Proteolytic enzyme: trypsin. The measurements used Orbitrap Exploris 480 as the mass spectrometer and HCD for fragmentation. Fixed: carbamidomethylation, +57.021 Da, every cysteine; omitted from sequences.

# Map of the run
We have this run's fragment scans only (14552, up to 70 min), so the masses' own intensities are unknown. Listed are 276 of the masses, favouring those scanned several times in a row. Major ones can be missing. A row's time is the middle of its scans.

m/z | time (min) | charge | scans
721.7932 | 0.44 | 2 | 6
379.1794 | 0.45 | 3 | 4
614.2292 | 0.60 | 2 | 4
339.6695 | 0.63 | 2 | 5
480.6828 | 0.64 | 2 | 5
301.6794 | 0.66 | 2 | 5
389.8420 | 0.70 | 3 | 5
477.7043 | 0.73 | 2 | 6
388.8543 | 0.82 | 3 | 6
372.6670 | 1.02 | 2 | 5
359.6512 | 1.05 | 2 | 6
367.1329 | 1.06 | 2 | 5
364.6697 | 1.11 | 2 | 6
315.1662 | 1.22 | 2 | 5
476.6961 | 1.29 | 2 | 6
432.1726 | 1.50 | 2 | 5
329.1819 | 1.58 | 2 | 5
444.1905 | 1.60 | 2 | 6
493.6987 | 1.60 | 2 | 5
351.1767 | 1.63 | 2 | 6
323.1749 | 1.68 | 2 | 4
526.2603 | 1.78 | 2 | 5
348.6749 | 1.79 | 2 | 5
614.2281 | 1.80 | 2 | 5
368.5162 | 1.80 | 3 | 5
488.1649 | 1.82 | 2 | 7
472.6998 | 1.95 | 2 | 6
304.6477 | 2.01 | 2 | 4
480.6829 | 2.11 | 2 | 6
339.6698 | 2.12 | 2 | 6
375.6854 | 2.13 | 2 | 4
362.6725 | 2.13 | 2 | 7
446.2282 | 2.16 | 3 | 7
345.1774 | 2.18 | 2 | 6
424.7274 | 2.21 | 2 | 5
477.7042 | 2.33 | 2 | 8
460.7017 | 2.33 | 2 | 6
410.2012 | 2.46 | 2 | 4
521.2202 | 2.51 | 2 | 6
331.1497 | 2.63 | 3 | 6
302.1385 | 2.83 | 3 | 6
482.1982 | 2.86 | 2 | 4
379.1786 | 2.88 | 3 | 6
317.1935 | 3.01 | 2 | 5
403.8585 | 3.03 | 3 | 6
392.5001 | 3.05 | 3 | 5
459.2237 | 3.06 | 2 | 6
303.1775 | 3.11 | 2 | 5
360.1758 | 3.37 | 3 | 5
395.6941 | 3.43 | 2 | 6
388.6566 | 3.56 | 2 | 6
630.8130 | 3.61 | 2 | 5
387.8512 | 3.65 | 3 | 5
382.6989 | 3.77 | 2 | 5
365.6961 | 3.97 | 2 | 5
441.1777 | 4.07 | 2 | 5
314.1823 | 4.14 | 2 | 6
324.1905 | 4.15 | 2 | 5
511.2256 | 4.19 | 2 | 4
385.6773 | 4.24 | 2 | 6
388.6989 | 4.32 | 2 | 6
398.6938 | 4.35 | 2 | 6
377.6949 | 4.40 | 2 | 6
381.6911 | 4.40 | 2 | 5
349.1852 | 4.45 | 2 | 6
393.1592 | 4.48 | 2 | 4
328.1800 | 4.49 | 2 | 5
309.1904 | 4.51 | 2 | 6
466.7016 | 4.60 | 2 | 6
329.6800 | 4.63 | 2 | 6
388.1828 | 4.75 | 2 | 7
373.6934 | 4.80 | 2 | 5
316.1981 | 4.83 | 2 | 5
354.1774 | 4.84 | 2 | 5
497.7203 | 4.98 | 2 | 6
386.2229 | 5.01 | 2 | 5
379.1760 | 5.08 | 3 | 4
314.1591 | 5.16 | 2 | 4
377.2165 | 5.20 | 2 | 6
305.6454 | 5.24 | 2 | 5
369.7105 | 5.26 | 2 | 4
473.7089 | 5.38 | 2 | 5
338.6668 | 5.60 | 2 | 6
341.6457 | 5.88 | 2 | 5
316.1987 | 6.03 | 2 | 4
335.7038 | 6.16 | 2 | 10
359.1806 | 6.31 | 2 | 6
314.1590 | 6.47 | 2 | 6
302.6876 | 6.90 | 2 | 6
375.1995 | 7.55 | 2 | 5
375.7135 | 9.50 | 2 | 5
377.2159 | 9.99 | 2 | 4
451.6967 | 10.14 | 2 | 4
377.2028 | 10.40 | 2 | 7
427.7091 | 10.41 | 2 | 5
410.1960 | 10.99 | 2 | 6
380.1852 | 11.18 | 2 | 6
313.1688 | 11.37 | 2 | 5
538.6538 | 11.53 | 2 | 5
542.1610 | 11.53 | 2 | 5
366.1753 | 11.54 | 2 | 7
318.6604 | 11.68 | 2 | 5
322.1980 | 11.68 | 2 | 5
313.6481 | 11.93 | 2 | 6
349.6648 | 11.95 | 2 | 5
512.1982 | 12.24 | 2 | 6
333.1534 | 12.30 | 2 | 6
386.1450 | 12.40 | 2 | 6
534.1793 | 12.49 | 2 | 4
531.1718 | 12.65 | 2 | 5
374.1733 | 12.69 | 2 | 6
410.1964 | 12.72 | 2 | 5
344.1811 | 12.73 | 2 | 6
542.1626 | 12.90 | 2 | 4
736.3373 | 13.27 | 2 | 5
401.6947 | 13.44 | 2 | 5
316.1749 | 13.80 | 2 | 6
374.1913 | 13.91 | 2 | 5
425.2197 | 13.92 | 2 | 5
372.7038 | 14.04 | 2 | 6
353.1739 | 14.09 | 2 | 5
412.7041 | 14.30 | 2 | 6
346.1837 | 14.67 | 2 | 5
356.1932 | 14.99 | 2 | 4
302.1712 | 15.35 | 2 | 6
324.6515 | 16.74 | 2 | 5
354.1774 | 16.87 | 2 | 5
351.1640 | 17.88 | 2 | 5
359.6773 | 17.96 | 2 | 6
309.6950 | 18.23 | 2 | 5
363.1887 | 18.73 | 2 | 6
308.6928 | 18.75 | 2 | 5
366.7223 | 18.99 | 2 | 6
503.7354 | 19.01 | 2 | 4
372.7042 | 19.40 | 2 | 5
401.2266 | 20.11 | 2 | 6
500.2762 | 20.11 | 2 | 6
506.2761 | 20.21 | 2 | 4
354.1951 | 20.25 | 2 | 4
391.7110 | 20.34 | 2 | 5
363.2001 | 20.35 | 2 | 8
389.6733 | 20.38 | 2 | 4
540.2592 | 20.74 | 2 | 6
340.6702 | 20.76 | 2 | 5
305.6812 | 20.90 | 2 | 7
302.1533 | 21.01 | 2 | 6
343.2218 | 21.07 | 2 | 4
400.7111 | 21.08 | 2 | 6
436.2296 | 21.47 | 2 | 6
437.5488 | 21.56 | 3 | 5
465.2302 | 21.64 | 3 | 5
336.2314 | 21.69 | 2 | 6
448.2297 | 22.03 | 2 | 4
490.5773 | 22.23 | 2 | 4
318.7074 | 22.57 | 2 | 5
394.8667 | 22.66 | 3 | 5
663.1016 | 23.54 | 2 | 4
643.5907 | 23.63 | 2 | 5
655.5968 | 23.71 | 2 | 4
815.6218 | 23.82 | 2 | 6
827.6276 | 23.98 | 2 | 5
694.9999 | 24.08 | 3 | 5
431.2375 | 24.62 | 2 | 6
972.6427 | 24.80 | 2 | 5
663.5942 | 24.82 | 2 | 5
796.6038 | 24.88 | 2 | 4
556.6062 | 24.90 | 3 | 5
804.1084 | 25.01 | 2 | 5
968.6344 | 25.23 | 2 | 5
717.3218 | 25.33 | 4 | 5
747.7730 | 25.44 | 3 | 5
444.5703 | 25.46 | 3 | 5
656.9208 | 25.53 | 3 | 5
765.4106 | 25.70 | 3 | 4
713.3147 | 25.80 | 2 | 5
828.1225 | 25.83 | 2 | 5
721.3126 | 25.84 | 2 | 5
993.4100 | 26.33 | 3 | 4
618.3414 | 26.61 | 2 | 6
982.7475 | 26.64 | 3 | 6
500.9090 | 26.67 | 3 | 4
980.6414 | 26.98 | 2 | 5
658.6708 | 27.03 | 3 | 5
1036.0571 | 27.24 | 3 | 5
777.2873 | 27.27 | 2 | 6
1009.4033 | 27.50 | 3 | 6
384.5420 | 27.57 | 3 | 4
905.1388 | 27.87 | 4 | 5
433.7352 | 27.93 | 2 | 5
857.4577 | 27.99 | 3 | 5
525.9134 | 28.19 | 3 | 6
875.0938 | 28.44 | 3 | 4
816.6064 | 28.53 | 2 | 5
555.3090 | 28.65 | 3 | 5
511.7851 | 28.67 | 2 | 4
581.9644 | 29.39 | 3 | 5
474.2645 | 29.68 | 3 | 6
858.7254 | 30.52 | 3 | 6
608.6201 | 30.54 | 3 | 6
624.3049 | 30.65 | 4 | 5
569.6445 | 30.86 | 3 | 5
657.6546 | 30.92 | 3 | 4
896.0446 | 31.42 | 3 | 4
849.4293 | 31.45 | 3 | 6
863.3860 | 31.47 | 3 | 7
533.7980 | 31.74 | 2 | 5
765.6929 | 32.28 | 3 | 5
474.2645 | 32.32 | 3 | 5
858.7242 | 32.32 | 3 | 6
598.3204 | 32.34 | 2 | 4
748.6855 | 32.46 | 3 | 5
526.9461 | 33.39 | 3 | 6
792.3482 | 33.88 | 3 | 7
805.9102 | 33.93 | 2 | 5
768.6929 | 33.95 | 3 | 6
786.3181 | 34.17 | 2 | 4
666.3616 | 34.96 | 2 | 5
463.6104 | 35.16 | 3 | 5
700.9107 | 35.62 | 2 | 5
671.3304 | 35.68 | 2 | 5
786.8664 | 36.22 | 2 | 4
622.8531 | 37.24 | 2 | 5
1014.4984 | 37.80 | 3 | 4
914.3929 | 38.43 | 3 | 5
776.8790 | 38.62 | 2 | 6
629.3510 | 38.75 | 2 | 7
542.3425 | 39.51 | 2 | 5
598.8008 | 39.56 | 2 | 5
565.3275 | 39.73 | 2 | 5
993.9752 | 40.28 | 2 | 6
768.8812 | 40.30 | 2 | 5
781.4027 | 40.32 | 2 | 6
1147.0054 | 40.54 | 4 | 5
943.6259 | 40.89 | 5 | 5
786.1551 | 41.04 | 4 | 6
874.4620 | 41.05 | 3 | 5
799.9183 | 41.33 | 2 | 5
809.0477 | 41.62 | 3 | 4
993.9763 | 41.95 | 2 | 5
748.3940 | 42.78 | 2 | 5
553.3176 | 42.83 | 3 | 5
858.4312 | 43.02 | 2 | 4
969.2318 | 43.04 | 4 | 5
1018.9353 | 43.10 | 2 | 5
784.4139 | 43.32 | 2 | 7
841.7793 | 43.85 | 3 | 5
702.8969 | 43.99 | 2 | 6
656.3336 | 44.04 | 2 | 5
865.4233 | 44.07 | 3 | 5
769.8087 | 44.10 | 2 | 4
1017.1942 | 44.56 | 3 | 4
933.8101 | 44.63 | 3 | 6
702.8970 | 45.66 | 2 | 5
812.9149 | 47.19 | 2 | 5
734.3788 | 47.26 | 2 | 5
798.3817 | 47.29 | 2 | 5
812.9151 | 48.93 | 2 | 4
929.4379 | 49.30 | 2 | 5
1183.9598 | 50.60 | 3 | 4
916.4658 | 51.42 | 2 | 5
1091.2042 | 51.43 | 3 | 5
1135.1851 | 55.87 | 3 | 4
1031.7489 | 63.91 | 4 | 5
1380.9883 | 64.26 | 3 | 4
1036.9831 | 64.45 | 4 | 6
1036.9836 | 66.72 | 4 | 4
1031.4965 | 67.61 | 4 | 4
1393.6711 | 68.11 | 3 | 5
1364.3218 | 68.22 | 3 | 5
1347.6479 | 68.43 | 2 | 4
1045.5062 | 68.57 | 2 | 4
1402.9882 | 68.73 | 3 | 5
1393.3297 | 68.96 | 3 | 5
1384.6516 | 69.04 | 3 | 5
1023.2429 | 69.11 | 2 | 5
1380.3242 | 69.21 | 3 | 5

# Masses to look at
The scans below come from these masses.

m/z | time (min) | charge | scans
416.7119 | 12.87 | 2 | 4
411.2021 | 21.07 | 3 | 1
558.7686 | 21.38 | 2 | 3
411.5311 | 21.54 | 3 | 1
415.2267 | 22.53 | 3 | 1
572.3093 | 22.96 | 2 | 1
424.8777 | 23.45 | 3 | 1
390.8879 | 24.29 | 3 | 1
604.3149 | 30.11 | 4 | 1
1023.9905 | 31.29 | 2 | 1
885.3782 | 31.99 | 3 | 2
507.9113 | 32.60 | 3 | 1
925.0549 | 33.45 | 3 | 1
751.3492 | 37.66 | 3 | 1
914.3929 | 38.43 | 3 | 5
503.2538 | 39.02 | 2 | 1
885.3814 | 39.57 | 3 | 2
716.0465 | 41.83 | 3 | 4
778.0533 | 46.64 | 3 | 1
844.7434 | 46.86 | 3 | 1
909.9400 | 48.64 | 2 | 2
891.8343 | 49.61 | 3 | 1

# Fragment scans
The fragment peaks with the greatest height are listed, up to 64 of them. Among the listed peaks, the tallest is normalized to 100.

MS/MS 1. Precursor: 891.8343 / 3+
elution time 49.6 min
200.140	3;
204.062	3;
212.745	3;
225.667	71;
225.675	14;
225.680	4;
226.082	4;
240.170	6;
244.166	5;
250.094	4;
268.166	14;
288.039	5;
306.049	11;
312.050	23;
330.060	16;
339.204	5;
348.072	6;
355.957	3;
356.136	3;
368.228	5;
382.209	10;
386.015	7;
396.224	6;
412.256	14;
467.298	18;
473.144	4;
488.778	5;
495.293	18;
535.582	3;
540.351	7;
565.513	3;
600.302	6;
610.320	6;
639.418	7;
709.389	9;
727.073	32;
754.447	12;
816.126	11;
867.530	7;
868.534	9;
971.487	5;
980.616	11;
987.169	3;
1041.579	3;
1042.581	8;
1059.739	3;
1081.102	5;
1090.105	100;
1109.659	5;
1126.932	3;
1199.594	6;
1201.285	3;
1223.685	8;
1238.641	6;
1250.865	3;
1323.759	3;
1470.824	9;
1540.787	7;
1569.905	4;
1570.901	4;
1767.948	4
Peak identities: a3 200.140, y2 244.166, int(PGI) 268.166, b5 382.209, y4 412.256, a6 467.298, b6 495.293, y5 540.351, int(PPNSTL) 610.320, y6 639.418, y7 754.447, y23+++ 816.126, y8 867.530, y9 980.616, y19++ 1041.579, y20-H2O++ 1081.102, y20++ 1090.105, y10 1109.659, y23++ 1223.685, y12 1323.759, y13 1470.824
Top candidate: AGVPGIPPNSTLVFDVELLDVKPAPK
Probability: 99%

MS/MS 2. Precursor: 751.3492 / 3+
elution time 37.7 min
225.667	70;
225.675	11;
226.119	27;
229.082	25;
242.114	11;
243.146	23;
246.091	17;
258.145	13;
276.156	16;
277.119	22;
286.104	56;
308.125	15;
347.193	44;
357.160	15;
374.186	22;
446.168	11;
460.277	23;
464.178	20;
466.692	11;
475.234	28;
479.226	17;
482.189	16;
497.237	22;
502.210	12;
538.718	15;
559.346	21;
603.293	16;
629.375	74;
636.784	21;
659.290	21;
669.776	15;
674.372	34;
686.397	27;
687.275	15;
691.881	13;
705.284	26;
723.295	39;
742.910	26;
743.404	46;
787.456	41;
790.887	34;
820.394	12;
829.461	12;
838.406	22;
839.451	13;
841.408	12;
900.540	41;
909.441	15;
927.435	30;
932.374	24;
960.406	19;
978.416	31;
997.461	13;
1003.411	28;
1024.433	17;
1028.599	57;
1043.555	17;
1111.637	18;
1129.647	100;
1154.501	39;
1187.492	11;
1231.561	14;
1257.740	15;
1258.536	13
Peak identities: b2 229.082, b3 286.104, y6-H2O++ 347.193, y15++ 790.887, y8 839.451, y16++ 841.408, y18++ 927.435
Top candidate: [Formyl]-EAGIGDTPSLEDEAAGHVTQAR
Probability: 40%

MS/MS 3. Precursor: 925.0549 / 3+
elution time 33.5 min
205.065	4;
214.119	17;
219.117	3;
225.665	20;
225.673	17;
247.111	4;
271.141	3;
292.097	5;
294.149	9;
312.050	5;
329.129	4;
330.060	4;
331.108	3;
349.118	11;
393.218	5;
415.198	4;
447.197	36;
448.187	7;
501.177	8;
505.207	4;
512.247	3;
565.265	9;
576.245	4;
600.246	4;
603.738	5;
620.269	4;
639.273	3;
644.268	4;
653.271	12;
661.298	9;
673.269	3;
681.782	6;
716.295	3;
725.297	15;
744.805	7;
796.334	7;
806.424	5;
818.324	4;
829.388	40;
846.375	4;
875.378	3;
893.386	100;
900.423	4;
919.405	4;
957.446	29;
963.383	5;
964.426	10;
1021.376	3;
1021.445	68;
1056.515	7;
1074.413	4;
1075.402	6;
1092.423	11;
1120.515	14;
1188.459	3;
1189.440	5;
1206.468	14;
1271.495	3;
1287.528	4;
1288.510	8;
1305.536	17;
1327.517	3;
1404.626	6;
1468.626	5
Peak identities: int(GM[Oxidation]) 205.065, b2 214.119, int(M[Oxidation]V-CO) 219.117, int(M[Oxidation]V) 247.111, b3 271.141, int(SGM[Oxidation]) 292.097, y2 294.149, int(PAC) 329.129, int(GSGM[Oxidation]) 349.118, y3 393.218, y8-CH4SO++ 415.198, y8++ 447.197, int(PACGD) 501.177, y5 565.265, int(PACGDV) 600.246, b6 620.269, y6-CH4SO 661.298, b7-H2O 716.295, y6 725.297, y7 796.334, y8-CH4SO 829.388, y8-H2O 875.378, y8 893.386, y9-CH4SO 900.423, y10-CH4SO 957.446, b9 963.383, y9 964.426, y10 1021.445, y11-CH4SO 1056.515, b10-H2O 1074.413, b10-NH3 1075.402, b10 1092.423, y11 1120.515, b11-H2O 1188.459, b11-NH3 1189.440, b11 1206.468, b12-H2O 1287.528, b12-NH3 1288.510, b12 1305.536, y15-CH4SO 1404.626, y15 1468.626
Top candidate: NVGSFDNNDENVGSGM[Oxidation]VGAPACGDVM[Oxidation]K
Probability: 99%

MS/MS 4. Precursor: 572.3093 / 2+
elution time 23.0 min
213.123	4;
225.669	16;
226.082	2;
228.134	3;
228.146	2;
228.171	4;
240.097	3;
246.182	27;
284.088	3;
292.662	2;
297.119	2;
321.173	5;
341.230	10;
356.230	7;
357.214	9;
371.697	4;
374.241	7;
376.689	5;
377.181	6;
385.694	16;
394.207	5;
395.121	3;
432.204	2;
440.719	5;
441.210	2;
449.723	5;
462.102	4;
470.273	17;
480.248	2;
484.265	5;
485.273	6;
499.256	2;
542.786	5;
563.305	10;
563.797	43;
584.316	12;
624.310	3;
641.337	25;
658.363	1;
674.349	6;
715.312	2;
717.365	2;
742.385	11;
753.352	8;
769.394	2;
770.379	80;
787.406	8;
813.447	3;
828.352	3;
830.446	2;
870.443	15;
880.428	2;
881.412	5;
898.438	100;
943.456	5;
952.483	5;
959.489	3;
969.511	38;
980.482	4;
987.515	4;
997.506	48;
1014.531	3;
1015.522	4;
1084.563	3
Peak identities: int(QV) 228.134, b2 228.146, y2-H2O 228.171, y2 246.182, b5++ 292.662, b6++ 321.173, b3 341.230, y3-H2O 356.230, y3-NH3 357.214, y3 374.241, b7-H2O++ 376.689, b7-NH3++ 377.181, b7++ 385.694, b8-H2O++ 440.719, b8-NH3++ 441.210, b8++ 449.723, b4 470.273, y4-H2O 485.273, b9++ 499.256, parent-H2O++ 563.305, parent-NH3++ 563.797, b5 584.316, b6-NH3 624.310, b6 641.337, y6 674.349, a7 742.385, b7-NH3 753.352, b7 770.379, a8 870.443, b8-H2O 880.428, b8-NH3 881.412, b8 898.438, a9 969.511, b9-NH3 980.482, y9 987.515, b9 997.506
Top candidate: RALENGEQVK
Probability: 99%

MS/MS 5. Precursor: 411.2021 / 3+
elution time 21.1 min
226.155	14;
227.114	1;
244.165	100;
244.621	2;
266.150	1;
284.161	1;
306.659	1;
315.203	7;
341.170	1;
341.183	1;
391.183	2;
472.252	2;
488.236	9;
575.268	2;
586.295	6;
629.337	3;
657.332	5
Peak identities: b2-NH3 227.114, y4++ 244.621, y3 391.183, b4 472.252, y4 488.236, y5 575.268, b5 586.295, a6 629.337, b6 657.332
Top candidate: SRVENASPKDE
Probability: 99%

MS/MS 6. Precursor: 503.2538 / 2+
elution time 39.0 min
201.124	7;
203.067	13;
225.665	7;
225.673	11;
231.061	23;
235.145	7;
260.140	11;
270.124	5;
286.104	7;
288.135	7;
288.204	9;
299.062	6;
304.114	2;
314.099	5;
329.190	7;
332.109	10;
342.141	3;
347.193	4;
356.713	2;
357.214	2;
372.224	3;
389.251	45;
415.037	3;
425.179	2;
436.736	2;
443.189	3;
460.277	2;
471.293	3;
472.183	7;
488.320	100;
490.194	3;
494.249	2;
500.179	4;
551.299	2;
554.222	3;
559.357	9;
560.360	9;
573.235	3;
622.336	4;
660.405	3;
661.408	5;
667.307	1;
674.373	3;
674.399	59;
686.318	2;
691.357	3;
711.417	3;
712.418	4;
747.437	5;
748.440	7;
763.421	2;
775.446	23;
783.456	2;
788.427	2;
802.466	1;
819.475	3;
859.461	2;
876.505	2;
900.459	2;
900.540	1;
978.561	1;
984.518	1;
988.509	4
Peak identities: int(VT) 201.124, a2 203.067, b2 231.061, int(TW-CO) 260.140, int(TW-H2O) 270.124, int(TW) 288.135, y2 288.204, a3 304.114, b3-H2O 314.099, y5-NH3++ 329.190, b3 332.109, y3-NH3 372.224, y3 389.251, y7-H2O++ 436.736, y4-NH3 471.293, y4 488.320, parent-H2O++ 494.249, b4-H2O 500.179, y5 674.399, y6 775.446
Top candidate: DDTWVTLR
Probability: 99%

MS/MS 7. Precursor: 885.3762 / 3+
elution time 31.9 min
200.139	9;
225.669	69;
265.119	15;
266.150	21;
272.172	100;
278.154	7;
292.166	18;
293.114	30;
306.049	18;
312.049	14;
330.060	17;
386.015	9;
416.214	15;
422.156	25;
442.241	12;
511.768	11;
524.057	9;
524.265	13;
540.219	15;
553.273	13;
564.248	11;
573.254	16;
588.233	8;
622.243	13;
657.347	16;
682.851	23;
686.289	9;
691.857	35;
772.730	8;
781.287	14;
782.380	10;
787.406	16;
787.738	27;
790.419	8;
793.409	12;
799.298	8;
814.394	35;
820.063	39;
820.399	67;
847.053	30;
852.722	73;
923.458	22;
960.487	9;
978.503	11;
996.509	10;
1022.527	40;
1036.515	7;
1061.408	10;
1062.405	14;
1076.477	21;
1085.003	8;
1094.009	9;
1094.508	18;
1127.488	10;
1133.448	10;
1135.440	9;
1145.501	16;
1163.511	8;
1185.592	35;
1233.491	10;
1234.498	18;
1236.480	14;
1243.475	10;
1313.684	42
Peak identities: b2 200.139, y2 272.172, b4 416.214, y4-H3PO4 442.241, b10++ 511.768, y4 540.219, b5 553.273, y11-H3PO4++ 622.243, b12++ 657.347, y12-H3PO4++ 686.289, b13-H3PO4++ 691.857, y7-H3PO4 781.287, parent-H3PO4+++ 852.722, b9 923.458, b10 1022.527, y10-H3PO4 1076.477, b11 1185.592, y11-H3PO4 1243.475, b12 1313.684
Top candidate: AKTDHGAEIVYKS[Phospho]PVVS[Phospho]GDTS[Phospho]PR
Probability: 85%
Could also be: AKTDHGAEIVYKS[Phospho]PVVS[Phospho]GDT[Phospho]SPR (5%)
The doubt is over which residue is modified.

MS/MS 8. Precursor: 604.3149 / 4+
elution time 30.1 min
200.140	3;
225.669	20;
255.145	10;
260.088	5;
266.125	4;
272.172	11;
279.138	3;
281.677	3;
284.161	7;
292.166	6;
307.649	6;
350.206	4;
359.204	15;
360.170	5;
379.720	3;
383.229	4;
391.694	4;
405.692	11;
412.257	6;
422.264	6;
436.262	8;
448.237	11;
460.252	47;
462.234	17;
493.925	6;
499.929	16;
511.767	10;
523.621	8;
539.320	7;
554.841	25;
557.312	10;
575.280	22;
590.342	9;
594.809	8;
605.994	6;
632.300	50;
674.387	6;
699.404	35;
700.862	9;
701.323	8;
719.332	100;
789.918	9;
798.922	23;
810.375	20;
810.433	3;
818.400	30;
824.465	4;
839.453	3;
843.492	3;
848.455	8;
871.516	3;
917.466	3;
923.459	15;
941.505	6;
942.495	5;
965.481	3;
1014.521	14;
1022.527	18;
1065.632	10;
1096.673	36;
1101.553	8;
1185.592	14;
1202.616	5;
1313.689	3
Relative to scan 7, this peptide measures about 239.88 Da lighter. The peaks in common include scan 7's b2, b9, b10, b10++, b11, b12 and y2.
Peak identities: b2 200.140, y2-NH3 255.145, int(SGD) 260.088, y2 272.172, y5-H2O++ 279.138, b3-NH3 284.161, int(YK) 292.166, y6-H2O++ 307.649, y3 359.204, y7++ 360.170, int(SPVV) 383.229, b8++ 405.692, int(KSPV) 412.257, y4 460.252, b9++ 462.234, b14+++ 499.929, b10++ 511.767, y5 575.280, y6 632.300, b13++ 700.862, y7-H2O 701.323, y7 719.332, b15-H2O++ 789.918, b15++ 798.922, b8 810.375, y8 818.400, b16-H2O++ 839.453, b16++ 848.455, y9 917.466, b9 923.459, y10 1014.521, b10 1022.527, y11 1101.553, b11 1185.592, b12 1313.689
Top candidate: AKTDHGAEIVYKSPVVSGDTSPR
Probability: 99%
Probably mixed in: HQKPVPALNQPGGIVEK, charge 3, m/z 604.68; its peaks: b2 266.125, b5 590.342, y7 699.404, b8 871.516, y9 941.505

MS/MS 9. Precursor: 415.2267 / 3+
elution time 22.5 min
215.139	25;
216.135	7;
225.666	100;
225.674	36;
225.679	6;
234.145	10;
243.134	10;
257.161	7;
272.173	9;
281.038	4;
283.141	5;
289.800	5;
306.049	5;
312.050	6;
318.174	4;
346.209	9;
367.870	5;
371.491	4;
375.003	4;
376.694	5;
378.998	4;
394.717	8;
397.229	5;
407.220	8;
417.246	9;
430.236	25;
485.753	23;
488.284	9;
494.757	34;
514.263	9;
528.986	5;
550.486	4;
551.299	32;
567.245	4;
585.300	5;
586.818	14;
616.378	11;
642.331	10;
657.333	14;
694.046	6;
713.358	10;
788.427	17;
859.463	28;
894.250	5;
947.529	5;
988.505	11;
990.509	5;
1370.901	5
Peak identities: y2-H2O 257.161, y3 346.209, y11+++ 367.870, y8++ 394.717, y4 417.246, y9++ 430.236, y10-H2O++ 485.753, y5 488.284, y10++ 494.757, y11++ 551.299, y12++ 586.818, y6 616.378, y8 788.427, y9 859.463, y10 988.505
Top candidate: AAIEAGDKAAAQK
Probability: 99%

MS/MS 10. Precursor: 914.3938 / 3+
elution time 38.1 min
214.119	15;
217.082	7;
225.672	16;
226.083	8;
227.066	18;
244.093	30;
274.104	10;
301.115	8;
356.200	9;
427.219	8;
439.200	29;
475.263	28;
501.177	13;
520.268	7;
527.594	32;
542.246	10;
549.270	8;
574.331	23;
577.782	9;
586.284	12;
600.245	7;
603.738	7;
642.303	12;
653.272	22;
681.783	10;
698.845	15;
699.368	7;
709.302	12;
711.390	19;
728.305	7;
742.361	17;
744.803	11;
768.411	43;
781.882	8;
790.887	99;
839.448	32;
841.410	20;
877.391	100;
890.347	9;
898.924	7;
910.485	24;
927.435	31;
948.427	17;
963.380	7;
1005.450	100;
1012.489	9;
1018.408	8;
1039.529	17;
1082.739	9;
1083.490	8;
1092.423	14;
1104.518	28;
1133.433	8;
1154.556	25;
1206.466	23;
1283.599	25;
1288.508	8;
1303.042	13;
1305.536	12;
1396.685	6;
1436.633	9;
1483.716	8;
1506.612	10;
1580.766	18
Compared with scan 3, the neutral mass is about 31.98 Da lighter. Shared peaks include that scan's b2, b9, b10, b11 and b12. Shifted by that mass: that scan's y15 to 1436.633.
Peak identities: b2 214.119, y8++ 439.200, int(PACGD) 501.177, y5 549.270, int(PACGDV) 600.245, y6 709.302, y8 877.391, y9 948.427, b9 963.380, y10 1005.450, b10 1092.423, y11 1104.518, b11 1206.466, b12-NH3 1288.508, b12 1305.536, y15 1436.633, b15 1506.612
Top candidate: NVGSFDNNDENVGSGMVGAPACGDVMK
Probability: 90%

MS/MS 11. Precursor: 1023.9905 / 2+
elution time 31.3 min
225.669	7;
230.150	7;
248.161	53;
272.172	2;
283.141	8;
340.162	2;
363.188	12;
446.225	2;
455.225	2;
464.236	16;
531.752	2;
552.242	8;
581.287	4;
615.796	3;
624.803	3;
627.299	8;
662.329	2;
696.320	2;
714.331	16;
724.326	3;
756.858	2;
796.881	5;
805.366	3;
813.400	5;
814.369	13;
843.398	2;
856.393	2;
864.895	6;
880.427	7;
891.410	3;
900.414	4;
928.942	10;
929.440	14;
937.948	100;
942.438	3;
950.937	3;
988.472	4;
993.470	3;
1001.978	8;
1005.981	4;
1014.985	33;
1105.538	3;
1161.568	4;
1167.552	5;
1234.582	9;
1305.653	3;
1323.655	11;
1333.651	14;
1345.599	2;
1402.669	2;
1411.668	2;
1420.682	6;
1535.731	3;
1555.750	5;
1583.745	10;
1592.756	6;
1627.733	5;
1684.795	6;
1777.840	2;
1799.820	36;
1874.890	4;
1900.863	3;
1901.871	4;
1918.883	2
Peak identities: y2-H2O 230.150, y2 248.161, int(PGQ) 283.141, int(PGQG) 340.162, y3 363.188, y4-H2O 446.225, b5 455.225, y4 464.236, int(PGQGPD) 552.242, y5 627.299, y11++ 662.329, y6-H2O 696.320, y6 714.331, b8 724.326, y14++ 796.881, y7 813.400, b9 880.427, b17-H2O++ 891.410, b17++ 900.414, y17-H2O++ 928.942, y17-NH3++ 929.440, y17++ 937.948, y8 942.438, b18++ 950.937, y18++ 988.472, parent-H2O++ 1014.985, b11 1105.538, y10 1167.552, b12 1234.582, y11-H2O 1305.653, y11 1323.655, b13 1333.651, b14-H2O 1402.669, b14 1420.682, y13 1535.731, a15 1555.750, b15 1583.745, y14 1592.756, b16 1684.795, y16 1777.840, b17 1799.820, y17 1874.890, b18 1900.863, b18 isotope 1901.871
Top candidate: ATPGQGPDRPQEVSYTDTK
Probability: 99%

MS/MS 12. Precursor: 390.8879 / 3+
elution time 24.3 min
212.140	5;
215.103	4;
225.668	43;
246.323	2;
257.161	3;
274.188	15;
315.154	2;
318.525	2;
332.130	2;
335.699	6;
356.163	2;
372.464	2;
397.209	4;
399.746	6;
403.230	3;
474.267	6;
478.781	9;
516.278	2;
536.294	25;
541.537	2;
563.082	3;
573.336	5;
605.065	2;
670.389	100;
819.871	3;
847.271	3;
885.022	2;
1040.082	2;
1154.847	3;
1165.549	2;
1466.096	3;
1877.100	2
Peak identities: b2 215.103, y2-NH3 257.161, y2 274.188, y6++ 335.699, int(PVAE) 397.209, y7++ 399.746, y3 403.230, y4 474.267, y9++ 478.781, y10++ 536.294, y5 573.336, y6 670.389
Top candidate: VDGTKPVAEVR
Probability: 99%

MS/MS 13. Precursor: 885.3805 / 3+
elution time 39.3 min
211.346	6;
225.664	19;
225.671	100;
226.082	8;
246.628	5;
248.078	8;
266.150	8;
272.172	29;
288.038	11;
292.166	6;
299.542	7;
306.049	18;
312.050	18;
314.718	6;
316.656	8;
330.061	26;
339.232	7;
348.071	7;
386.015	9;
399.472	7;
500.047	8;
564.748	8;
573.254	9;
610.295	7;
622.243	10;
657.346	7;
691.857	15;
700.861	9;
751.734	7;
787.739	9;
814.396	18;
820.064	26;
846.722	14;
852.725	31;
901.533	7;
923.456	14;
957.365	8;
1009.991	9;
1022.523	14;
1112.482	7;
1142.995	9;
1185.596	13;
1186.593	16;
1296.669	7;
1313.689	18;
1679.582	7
The same precursor as scan 7, but 7 min later. Shared peaks include scan 7's b9, b10, b11, b12, b12++ and y2.
Peak identities: y2 272.172, b6 610.295, y11-H3PO4++ 622.243, b12++ 657.346, b13-H3PO4++ 691.857, parent-H3PO4+++ 852.725, b9 923.456, b10 1022.523, b21-H3PO4++ 1142.995, b11 1185.596, b11 isotope 1186.593, b12-NH3 1296.669, b12 1313.689
Top candidate: AKTDHGAEIVYKS[Phospho]PVVS[Phospho]GDTS[Phospho]PR
Probability: 55%
Could also be: AKTDHGAEIVYKS[Phospho]PVVSGDT[Phospho]S[Phospho]PR (20%); AKTDHGAEIVYKSPVVS[Phospho]GDT[Phospho]S[Phospho]PR (10%)
The doubt is over which residue is modified.

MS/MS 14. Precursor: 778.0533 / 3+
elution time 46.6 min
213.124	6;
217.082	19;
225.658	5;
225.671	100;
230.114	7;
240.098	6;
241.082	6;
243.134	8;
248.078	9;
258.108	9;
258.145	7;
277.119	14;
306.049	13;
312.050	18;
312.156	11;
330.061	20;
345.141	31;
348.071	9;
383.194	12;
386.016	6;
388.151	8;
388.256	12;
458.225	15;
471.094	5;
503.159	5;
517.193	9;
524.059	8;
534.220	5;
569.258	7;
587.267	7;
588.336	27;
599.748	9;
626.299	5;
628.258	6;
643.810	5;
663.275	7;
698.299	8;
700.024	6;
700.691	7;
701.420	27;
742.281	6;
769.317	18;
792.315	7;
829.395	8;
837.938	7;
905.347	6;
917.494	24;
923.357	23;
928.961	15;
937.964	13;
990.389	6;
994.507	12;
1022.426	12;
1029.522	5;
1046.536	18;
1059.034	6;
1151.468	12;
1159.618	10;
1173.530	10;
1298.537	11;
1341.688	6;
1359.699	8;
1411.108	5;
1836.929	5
Peak identities: b2 217.082, y2-NH3 258.145, b3 345.141, y3 388.256, b4 458.225, b5-H2O 569.258, b5 587.267, y5 588.336, b11++ 643.810, b6-H2O 698.299, y6 701.420, y8 917.494, y16-H2O++ 928.961, y16++ 937.964, y17++ 994.507, y9 1046.536, y10 1159.618, b10 1173.530, y12-H2O 1341.688, y12 1359.699
Top candidate: TDQLEEEKAELESEIAELQK
Probability: 99%

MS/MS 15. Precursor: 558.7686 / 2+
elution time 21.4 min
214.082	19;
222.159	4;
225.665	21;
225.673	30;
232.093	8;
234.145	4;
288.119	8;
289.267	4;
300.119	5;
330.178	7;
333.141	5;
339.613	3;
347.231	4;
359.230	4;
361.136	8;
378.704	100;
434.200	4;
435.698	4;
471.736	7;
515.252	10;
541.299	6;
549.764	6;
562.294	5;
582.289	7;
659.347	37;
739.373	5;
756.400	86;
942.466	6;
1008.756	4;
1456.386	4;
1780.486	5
Peak identities: b3-H2O 214.082, b3 232.093, y6++ 330.178, a4 333.141, b4 361.136, y7++ 378.704, y4 434.200, y9++ 471.736, y10++ 515.252, parent-H2O++ 549.764, y5 562.294, int(PPKSGD) 582.289, y6 659.347, y7-NH3 739.373, y7 756.400, y9 942.466
Top candidate: SSGEPPKSGDR
Probability: 99%

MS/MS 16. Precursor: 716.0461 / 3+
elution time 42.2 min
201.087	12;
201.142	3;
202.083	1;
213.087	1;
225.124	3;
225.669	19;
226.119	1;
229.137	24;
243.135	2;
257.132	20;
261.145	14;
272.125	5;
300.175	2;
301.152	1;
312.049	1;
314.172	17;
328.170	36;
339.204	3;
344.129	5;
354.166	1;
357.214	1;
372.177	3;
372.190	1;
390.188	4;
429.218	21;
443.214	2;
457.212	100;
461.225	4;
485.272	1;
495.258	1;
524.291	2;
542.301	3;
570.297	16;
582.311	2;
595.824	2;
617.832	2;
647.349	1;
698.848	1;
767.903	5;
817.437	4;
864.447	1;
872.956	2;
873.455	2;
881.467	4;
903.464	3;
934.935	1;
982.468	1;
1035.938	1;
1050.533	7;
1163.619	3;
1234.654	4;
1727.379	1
Peak identities: b2 201.087, b3 272.125, b5-H2O 495.258, y11++ 582.311, y12++ 617.832, y6 647.349, y15++ 767.903, y16++ 817.437, y17-NH3++ 872.956, y17-NH3++ isotope 873.455, y17++ 881.467, y9 903.464, y10 1050.533, y11 1163.619, y12 1234.654
Top candidate: EAAIQVSNVAIFNAATGKADR
Probability: 90%

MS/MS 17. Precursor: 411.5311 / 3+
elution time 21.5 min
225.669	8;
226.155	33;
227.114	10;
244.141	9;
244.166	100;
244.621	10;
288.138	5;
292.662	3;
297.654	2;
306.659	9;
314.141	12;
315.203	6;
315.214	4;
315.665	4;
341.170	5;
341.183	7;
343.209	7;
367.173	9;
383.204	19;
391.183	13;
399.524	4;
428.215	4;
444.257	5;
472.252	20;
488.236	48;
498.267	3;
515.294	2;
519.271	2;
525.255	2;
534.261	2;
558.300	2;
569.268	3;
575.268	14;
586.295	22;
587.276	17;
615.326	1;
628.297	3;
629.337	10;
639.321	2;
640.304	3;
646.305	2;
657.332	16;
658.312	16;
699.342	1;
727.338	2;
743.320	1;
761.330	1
Against scan 5, this peptide measures about 0.99 Da heavier. The peaks in common include that scan's b4, y3, y4, y4++ and y5. Shifted by that mass: scan 5's b5 to 587.276, b6 to 658.312.
Peak identities: b2-NH3 227.114, b2 244.141, y4++ 244.621, y5++ 288.138, a3 315.214, int(PKD) 341.183, b3 343.209, y3 391.183, int(SPKD) 428.215, a4 444.257, b4 472.252, y4 488.236, b10-H2O++ 534.261, b5-H2O 569.268, y5 575.268, b5 587.276, y6-H2O 628.297, b6-H2O 640.304, y6 646.305, b6 658.312, b7-H2O 727.338, y7-H2O 743.320, y7 761.330
Top candidate: SRVEN[Deamidated]ASPKDE
Probability: 95%

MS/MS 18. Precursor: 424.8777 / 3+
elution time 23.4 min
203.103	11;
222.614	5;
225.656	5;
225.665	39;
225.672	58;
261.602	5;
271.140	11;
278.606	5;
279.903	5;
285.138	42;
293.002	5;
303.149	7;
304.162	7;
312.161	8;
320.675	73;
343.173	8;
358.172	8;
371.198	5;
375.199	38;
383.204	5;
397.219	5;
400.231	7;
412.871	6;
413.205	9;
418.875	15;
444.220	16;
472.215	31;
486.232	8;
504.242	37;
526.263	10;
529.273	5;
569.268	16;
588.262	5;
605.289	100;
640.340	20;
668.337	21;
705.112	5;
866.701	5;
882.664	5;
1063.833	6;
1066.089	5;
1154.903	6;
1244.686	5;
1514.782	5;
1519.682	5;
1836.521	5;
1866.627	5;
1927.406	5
Peak identities: b5++ 285.138, y5++ 303.149, y2 304.162, b3 343.173, y3-NH3 358.172, y3 375.199, int(REP) 383.204, parent-H2O+++ 418.875, a4 444.220, b4 472.215, y4-H2O 486.232, y4 504.242, b5 569.268, y5-NH3 588.262, y5 605.289, a6 640.340, b6 668.337
Top candidate: GEREPVTEAER
Probability: 99%

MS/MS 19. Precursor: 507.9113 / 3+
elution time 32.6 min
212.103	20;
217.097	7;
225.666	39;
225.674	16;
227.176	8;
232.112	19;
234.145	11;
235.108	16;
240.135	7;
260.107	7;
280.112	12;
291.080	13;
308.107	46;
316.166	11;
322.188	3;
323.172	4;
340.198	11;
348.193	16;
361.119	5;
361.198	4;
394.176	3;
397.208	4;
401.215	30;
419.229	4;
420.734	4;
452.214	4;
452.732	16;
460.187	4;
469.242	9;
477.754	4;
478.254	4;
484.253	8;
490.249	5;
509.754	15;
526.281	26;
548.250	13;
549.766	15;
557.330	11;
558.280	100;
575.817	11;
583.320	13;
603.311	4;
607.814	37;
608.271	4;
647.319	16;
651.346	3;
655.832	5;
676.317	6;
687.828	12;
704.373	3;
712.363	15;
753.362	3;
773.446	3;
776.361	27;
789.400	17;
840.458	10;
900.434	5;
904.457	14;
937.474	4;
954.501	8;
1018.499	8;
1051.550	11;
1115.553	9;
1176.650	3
Peak identities: int(PN) 212.103, int(CV-CO) 232.112, int(CV) 260.107, a2 280.112, b2 308.107, int(PNK) 340.198, y3 401.215, y7-CH4SO++ 420.734, y7++ 452.732, int(PNKE) 469.242, y8-CH4SO++ 477.754, y8-CH4SO++ isotope 478.254, y4-CH4SO 484.253, y8++ 509.754, y9-CH4SO++ 526.281, y4 548.250, y9-NH3++ 549.766, y9++ 558.280, y10-CH4SO++ 575.817, y5-CH4SO 583.320, y10++ 607.814, y5 647.319, y11-CH4SO++ 655.832, y11++ 687.828, y6-CH4SO 712.363, y6 776.361, y7-CH4SO 840.458, y7 904.457, y8-CH4SO 954.501, y8 1018.499, y9-CH4SO 1051.550, y9 1115.553
Top candidate: FCVPNKEVM[Oxidation]PER
Probability: 99%

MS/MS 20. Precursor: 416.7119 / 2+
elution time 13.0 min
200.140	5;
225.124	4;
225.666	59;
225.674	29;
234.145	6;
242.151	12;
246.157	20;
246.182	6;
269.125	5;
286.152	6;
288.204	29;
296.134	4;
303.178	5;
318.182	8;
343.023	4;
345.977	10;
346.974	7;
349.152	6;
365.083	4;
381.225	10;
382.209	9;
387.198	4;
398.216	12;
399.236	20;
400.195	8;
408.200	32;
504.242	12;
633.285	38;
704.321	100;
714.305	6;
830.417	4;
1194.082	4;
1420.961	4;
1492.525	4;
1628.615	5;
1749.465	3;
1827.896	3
Peak identities: b2 200.140, y2 246.157, parent-NH3++ 408.200, y4 504.242, y5 633.285, y6 704.321
Top candidate: KAEEEAR
Probability: 70%

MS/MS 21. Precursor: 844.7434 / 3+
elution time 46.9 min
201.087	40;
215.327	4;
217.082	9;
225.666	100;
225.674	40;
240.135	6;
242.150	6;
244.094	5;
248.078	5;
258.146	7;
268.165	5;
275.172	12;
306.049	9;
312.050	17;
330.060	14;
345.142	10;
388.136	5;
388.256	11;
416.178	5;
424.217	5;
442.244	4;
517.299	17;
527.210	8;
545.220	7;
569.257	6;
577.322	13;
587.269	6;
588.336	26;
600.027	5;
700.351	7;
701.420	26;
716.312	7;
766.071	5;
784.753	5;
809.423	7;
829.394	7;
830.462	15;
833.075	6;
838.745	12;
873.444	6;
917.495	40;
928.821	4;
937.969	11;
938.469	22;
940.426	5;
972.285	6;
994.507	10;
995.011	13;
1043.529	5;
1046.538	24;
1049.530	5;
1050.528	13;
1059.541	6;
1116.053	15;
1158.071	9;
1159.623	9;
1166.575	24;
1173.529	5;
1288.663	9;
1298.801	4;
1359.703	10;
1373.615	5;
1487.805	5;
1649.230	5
Compared with scan 14, this peptide measures about 200.07 Da heavier. The peaks in common include that scan's y5, y6, y8, y9, y10, y12, y16++ and y17++. Moved by the same mass: that scan's b3 to 545.220 (b5 here), b10 to 1373.615 (b12 here).
Peak identities: b2 201.087, int(TD) 217.082, int(QL) 242.150, int(DQ) 244.094, y2-NH3 258.146, y2 275.172, int(TDQ) 345.142, int(EEE) 388.136, y3 388.256, y4 517.299, b5-H2O 527.210, b5 545.220, b10++ 587.269, y5 588.336, y6 701.420, y7 830.462, parent-H2O+++ 838.745, y15++ 873.444, y8 917.495, y16++ 937.969, y16++ isotope 938.469, y17++ 994.507, y17++ isotope 995.011, y9 1046.538, y18-H2O++ 1049.530, y19++ 1116.053, y20-NH3++ 1158.071, y10 1159.623, y20++ 1166.575, b10 1173.529, y11 1288.663, y12 1359.703, b12 1373.615, y13 1487.805
Top candidate: AETDQLEEEKAELESEIAELQK
Probability: 99%

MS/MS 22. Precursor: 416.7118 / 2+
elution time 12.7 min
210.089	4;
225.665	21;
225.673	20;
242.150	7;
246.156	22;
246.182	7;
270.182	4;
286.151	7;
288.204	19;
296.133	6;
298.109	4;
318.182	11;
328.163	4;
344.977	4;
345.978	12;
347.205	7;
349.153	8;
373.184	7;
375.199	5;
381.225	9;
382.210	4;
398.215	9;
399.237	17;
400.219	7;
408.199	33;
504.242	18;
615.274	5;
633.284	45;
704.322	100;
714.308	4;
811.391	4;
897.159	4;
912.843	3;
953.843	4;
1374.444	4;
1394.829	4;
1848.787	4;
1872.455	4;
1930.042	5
Peak identities: y2 246.156, y3 375.199, parent-NH3++ 408.199, y4 504.242, y5-H2O 615.274, y5 633.284, y6 704.322
Top candidate: KAEEEAR
Probability: 95%

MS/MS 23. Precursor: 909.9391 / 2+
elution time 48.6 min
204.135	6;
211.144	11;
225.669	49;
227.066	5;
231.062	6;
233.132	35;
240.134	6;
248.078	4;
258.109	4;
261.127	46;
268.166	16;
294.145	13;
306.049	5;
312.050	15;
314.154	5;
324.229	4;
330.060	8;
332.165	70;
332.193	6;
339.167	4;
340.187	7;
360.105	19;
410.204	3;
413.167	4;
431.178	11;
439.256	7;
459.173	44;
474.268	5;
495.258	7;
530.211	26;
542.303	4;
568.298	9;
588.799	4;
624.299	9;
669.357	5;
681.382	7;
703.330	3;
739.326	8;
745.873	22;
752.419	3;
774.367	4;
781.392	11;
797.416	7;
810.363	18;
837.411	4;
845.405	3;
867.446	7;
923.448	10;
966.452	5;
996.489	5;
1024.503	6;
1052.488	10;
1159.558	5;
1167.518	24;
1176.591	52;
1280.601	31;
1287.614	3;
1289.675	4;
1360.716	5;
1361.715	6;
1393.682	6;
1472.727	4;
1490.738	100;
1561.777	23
Peak identities: b2-H2O 227.066, int(DAA) 258.109, int(LPL) 324.229, y3 332.193, int(PLE) 340.187, b3 360.105, y8-H2O++ 410.204, a4 431.178, b4 459.173, y5 474.268, b5 530.211, y11++ 588.799, int(PLEFTD) 703.330, y8 837.411, y9 966.452, y11-NH3 1159.558, y11 1176.591, y12 1289.675, y13 1360.716, y13 isotope 1361.715
Top candidate: [Acetyl]-SDDVALPLEFTDAAANK
Probability: 99%

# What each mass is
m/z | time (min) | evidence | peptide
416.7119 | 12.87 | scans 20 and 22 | KAEEEAR
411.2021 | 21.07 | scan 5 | SRVENASPKDE
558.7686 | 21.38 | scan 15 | SSGEPPKSGDR
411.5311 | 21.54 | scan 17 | SRVEN[Deamidated]ASPKDE
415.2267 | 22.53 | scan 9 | AAIEAGDKAAAQK
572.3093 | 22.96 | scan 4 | RALENGEQVK
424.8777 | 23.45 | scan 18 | GEREPVTEAER
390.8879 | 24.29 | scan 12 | VDGTKPVAEVR
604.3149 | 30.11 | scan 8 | AKTDHGAEIVYKSPVVSGDTSPR
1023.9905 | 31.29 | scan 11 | ATPGQGPDRPQEVSYTDTK
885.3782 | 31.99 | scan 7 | AKTDHGAEIVYKS[Phospho]PVVS[Phospho]GDTS[Phospho]PR (site uncertain)
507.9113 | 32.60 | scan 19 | FCVPNKEVM[Oxidation]PER
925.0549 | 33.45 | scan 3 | NVGSFDNNDENVGSGM[Oxidation]VGAPACGDVM[Oxidation]K
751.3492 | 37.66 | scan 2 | [Formyl]-EAGIGDTPSLEDEAAGHVTQAR (only a guess)
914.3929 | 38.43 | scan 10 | NVGSFDNNDENVGSGMVGAPACGDVMK
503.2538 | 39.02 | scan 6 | DDTWVTLR
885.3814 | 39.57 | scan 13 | AKTDHGAEIVYKS[Phospho]PVVS[Phospho]GDTS[Phospho]PR (site uncertain)
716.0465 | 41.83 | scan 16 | EAAIQVSNVAIFNAATGKADR
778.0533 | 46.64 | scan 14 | TDQLEEEKAELESEIAELQK
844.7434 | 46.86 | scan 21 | AETDQLEEEKAELESEIAELQK
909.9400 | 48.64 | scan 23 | [Acetyl]-SDDVALPLEFTDAAANK
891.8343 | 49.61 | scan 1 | AGVPGIPPNSTLVFDVELLDVKPAPK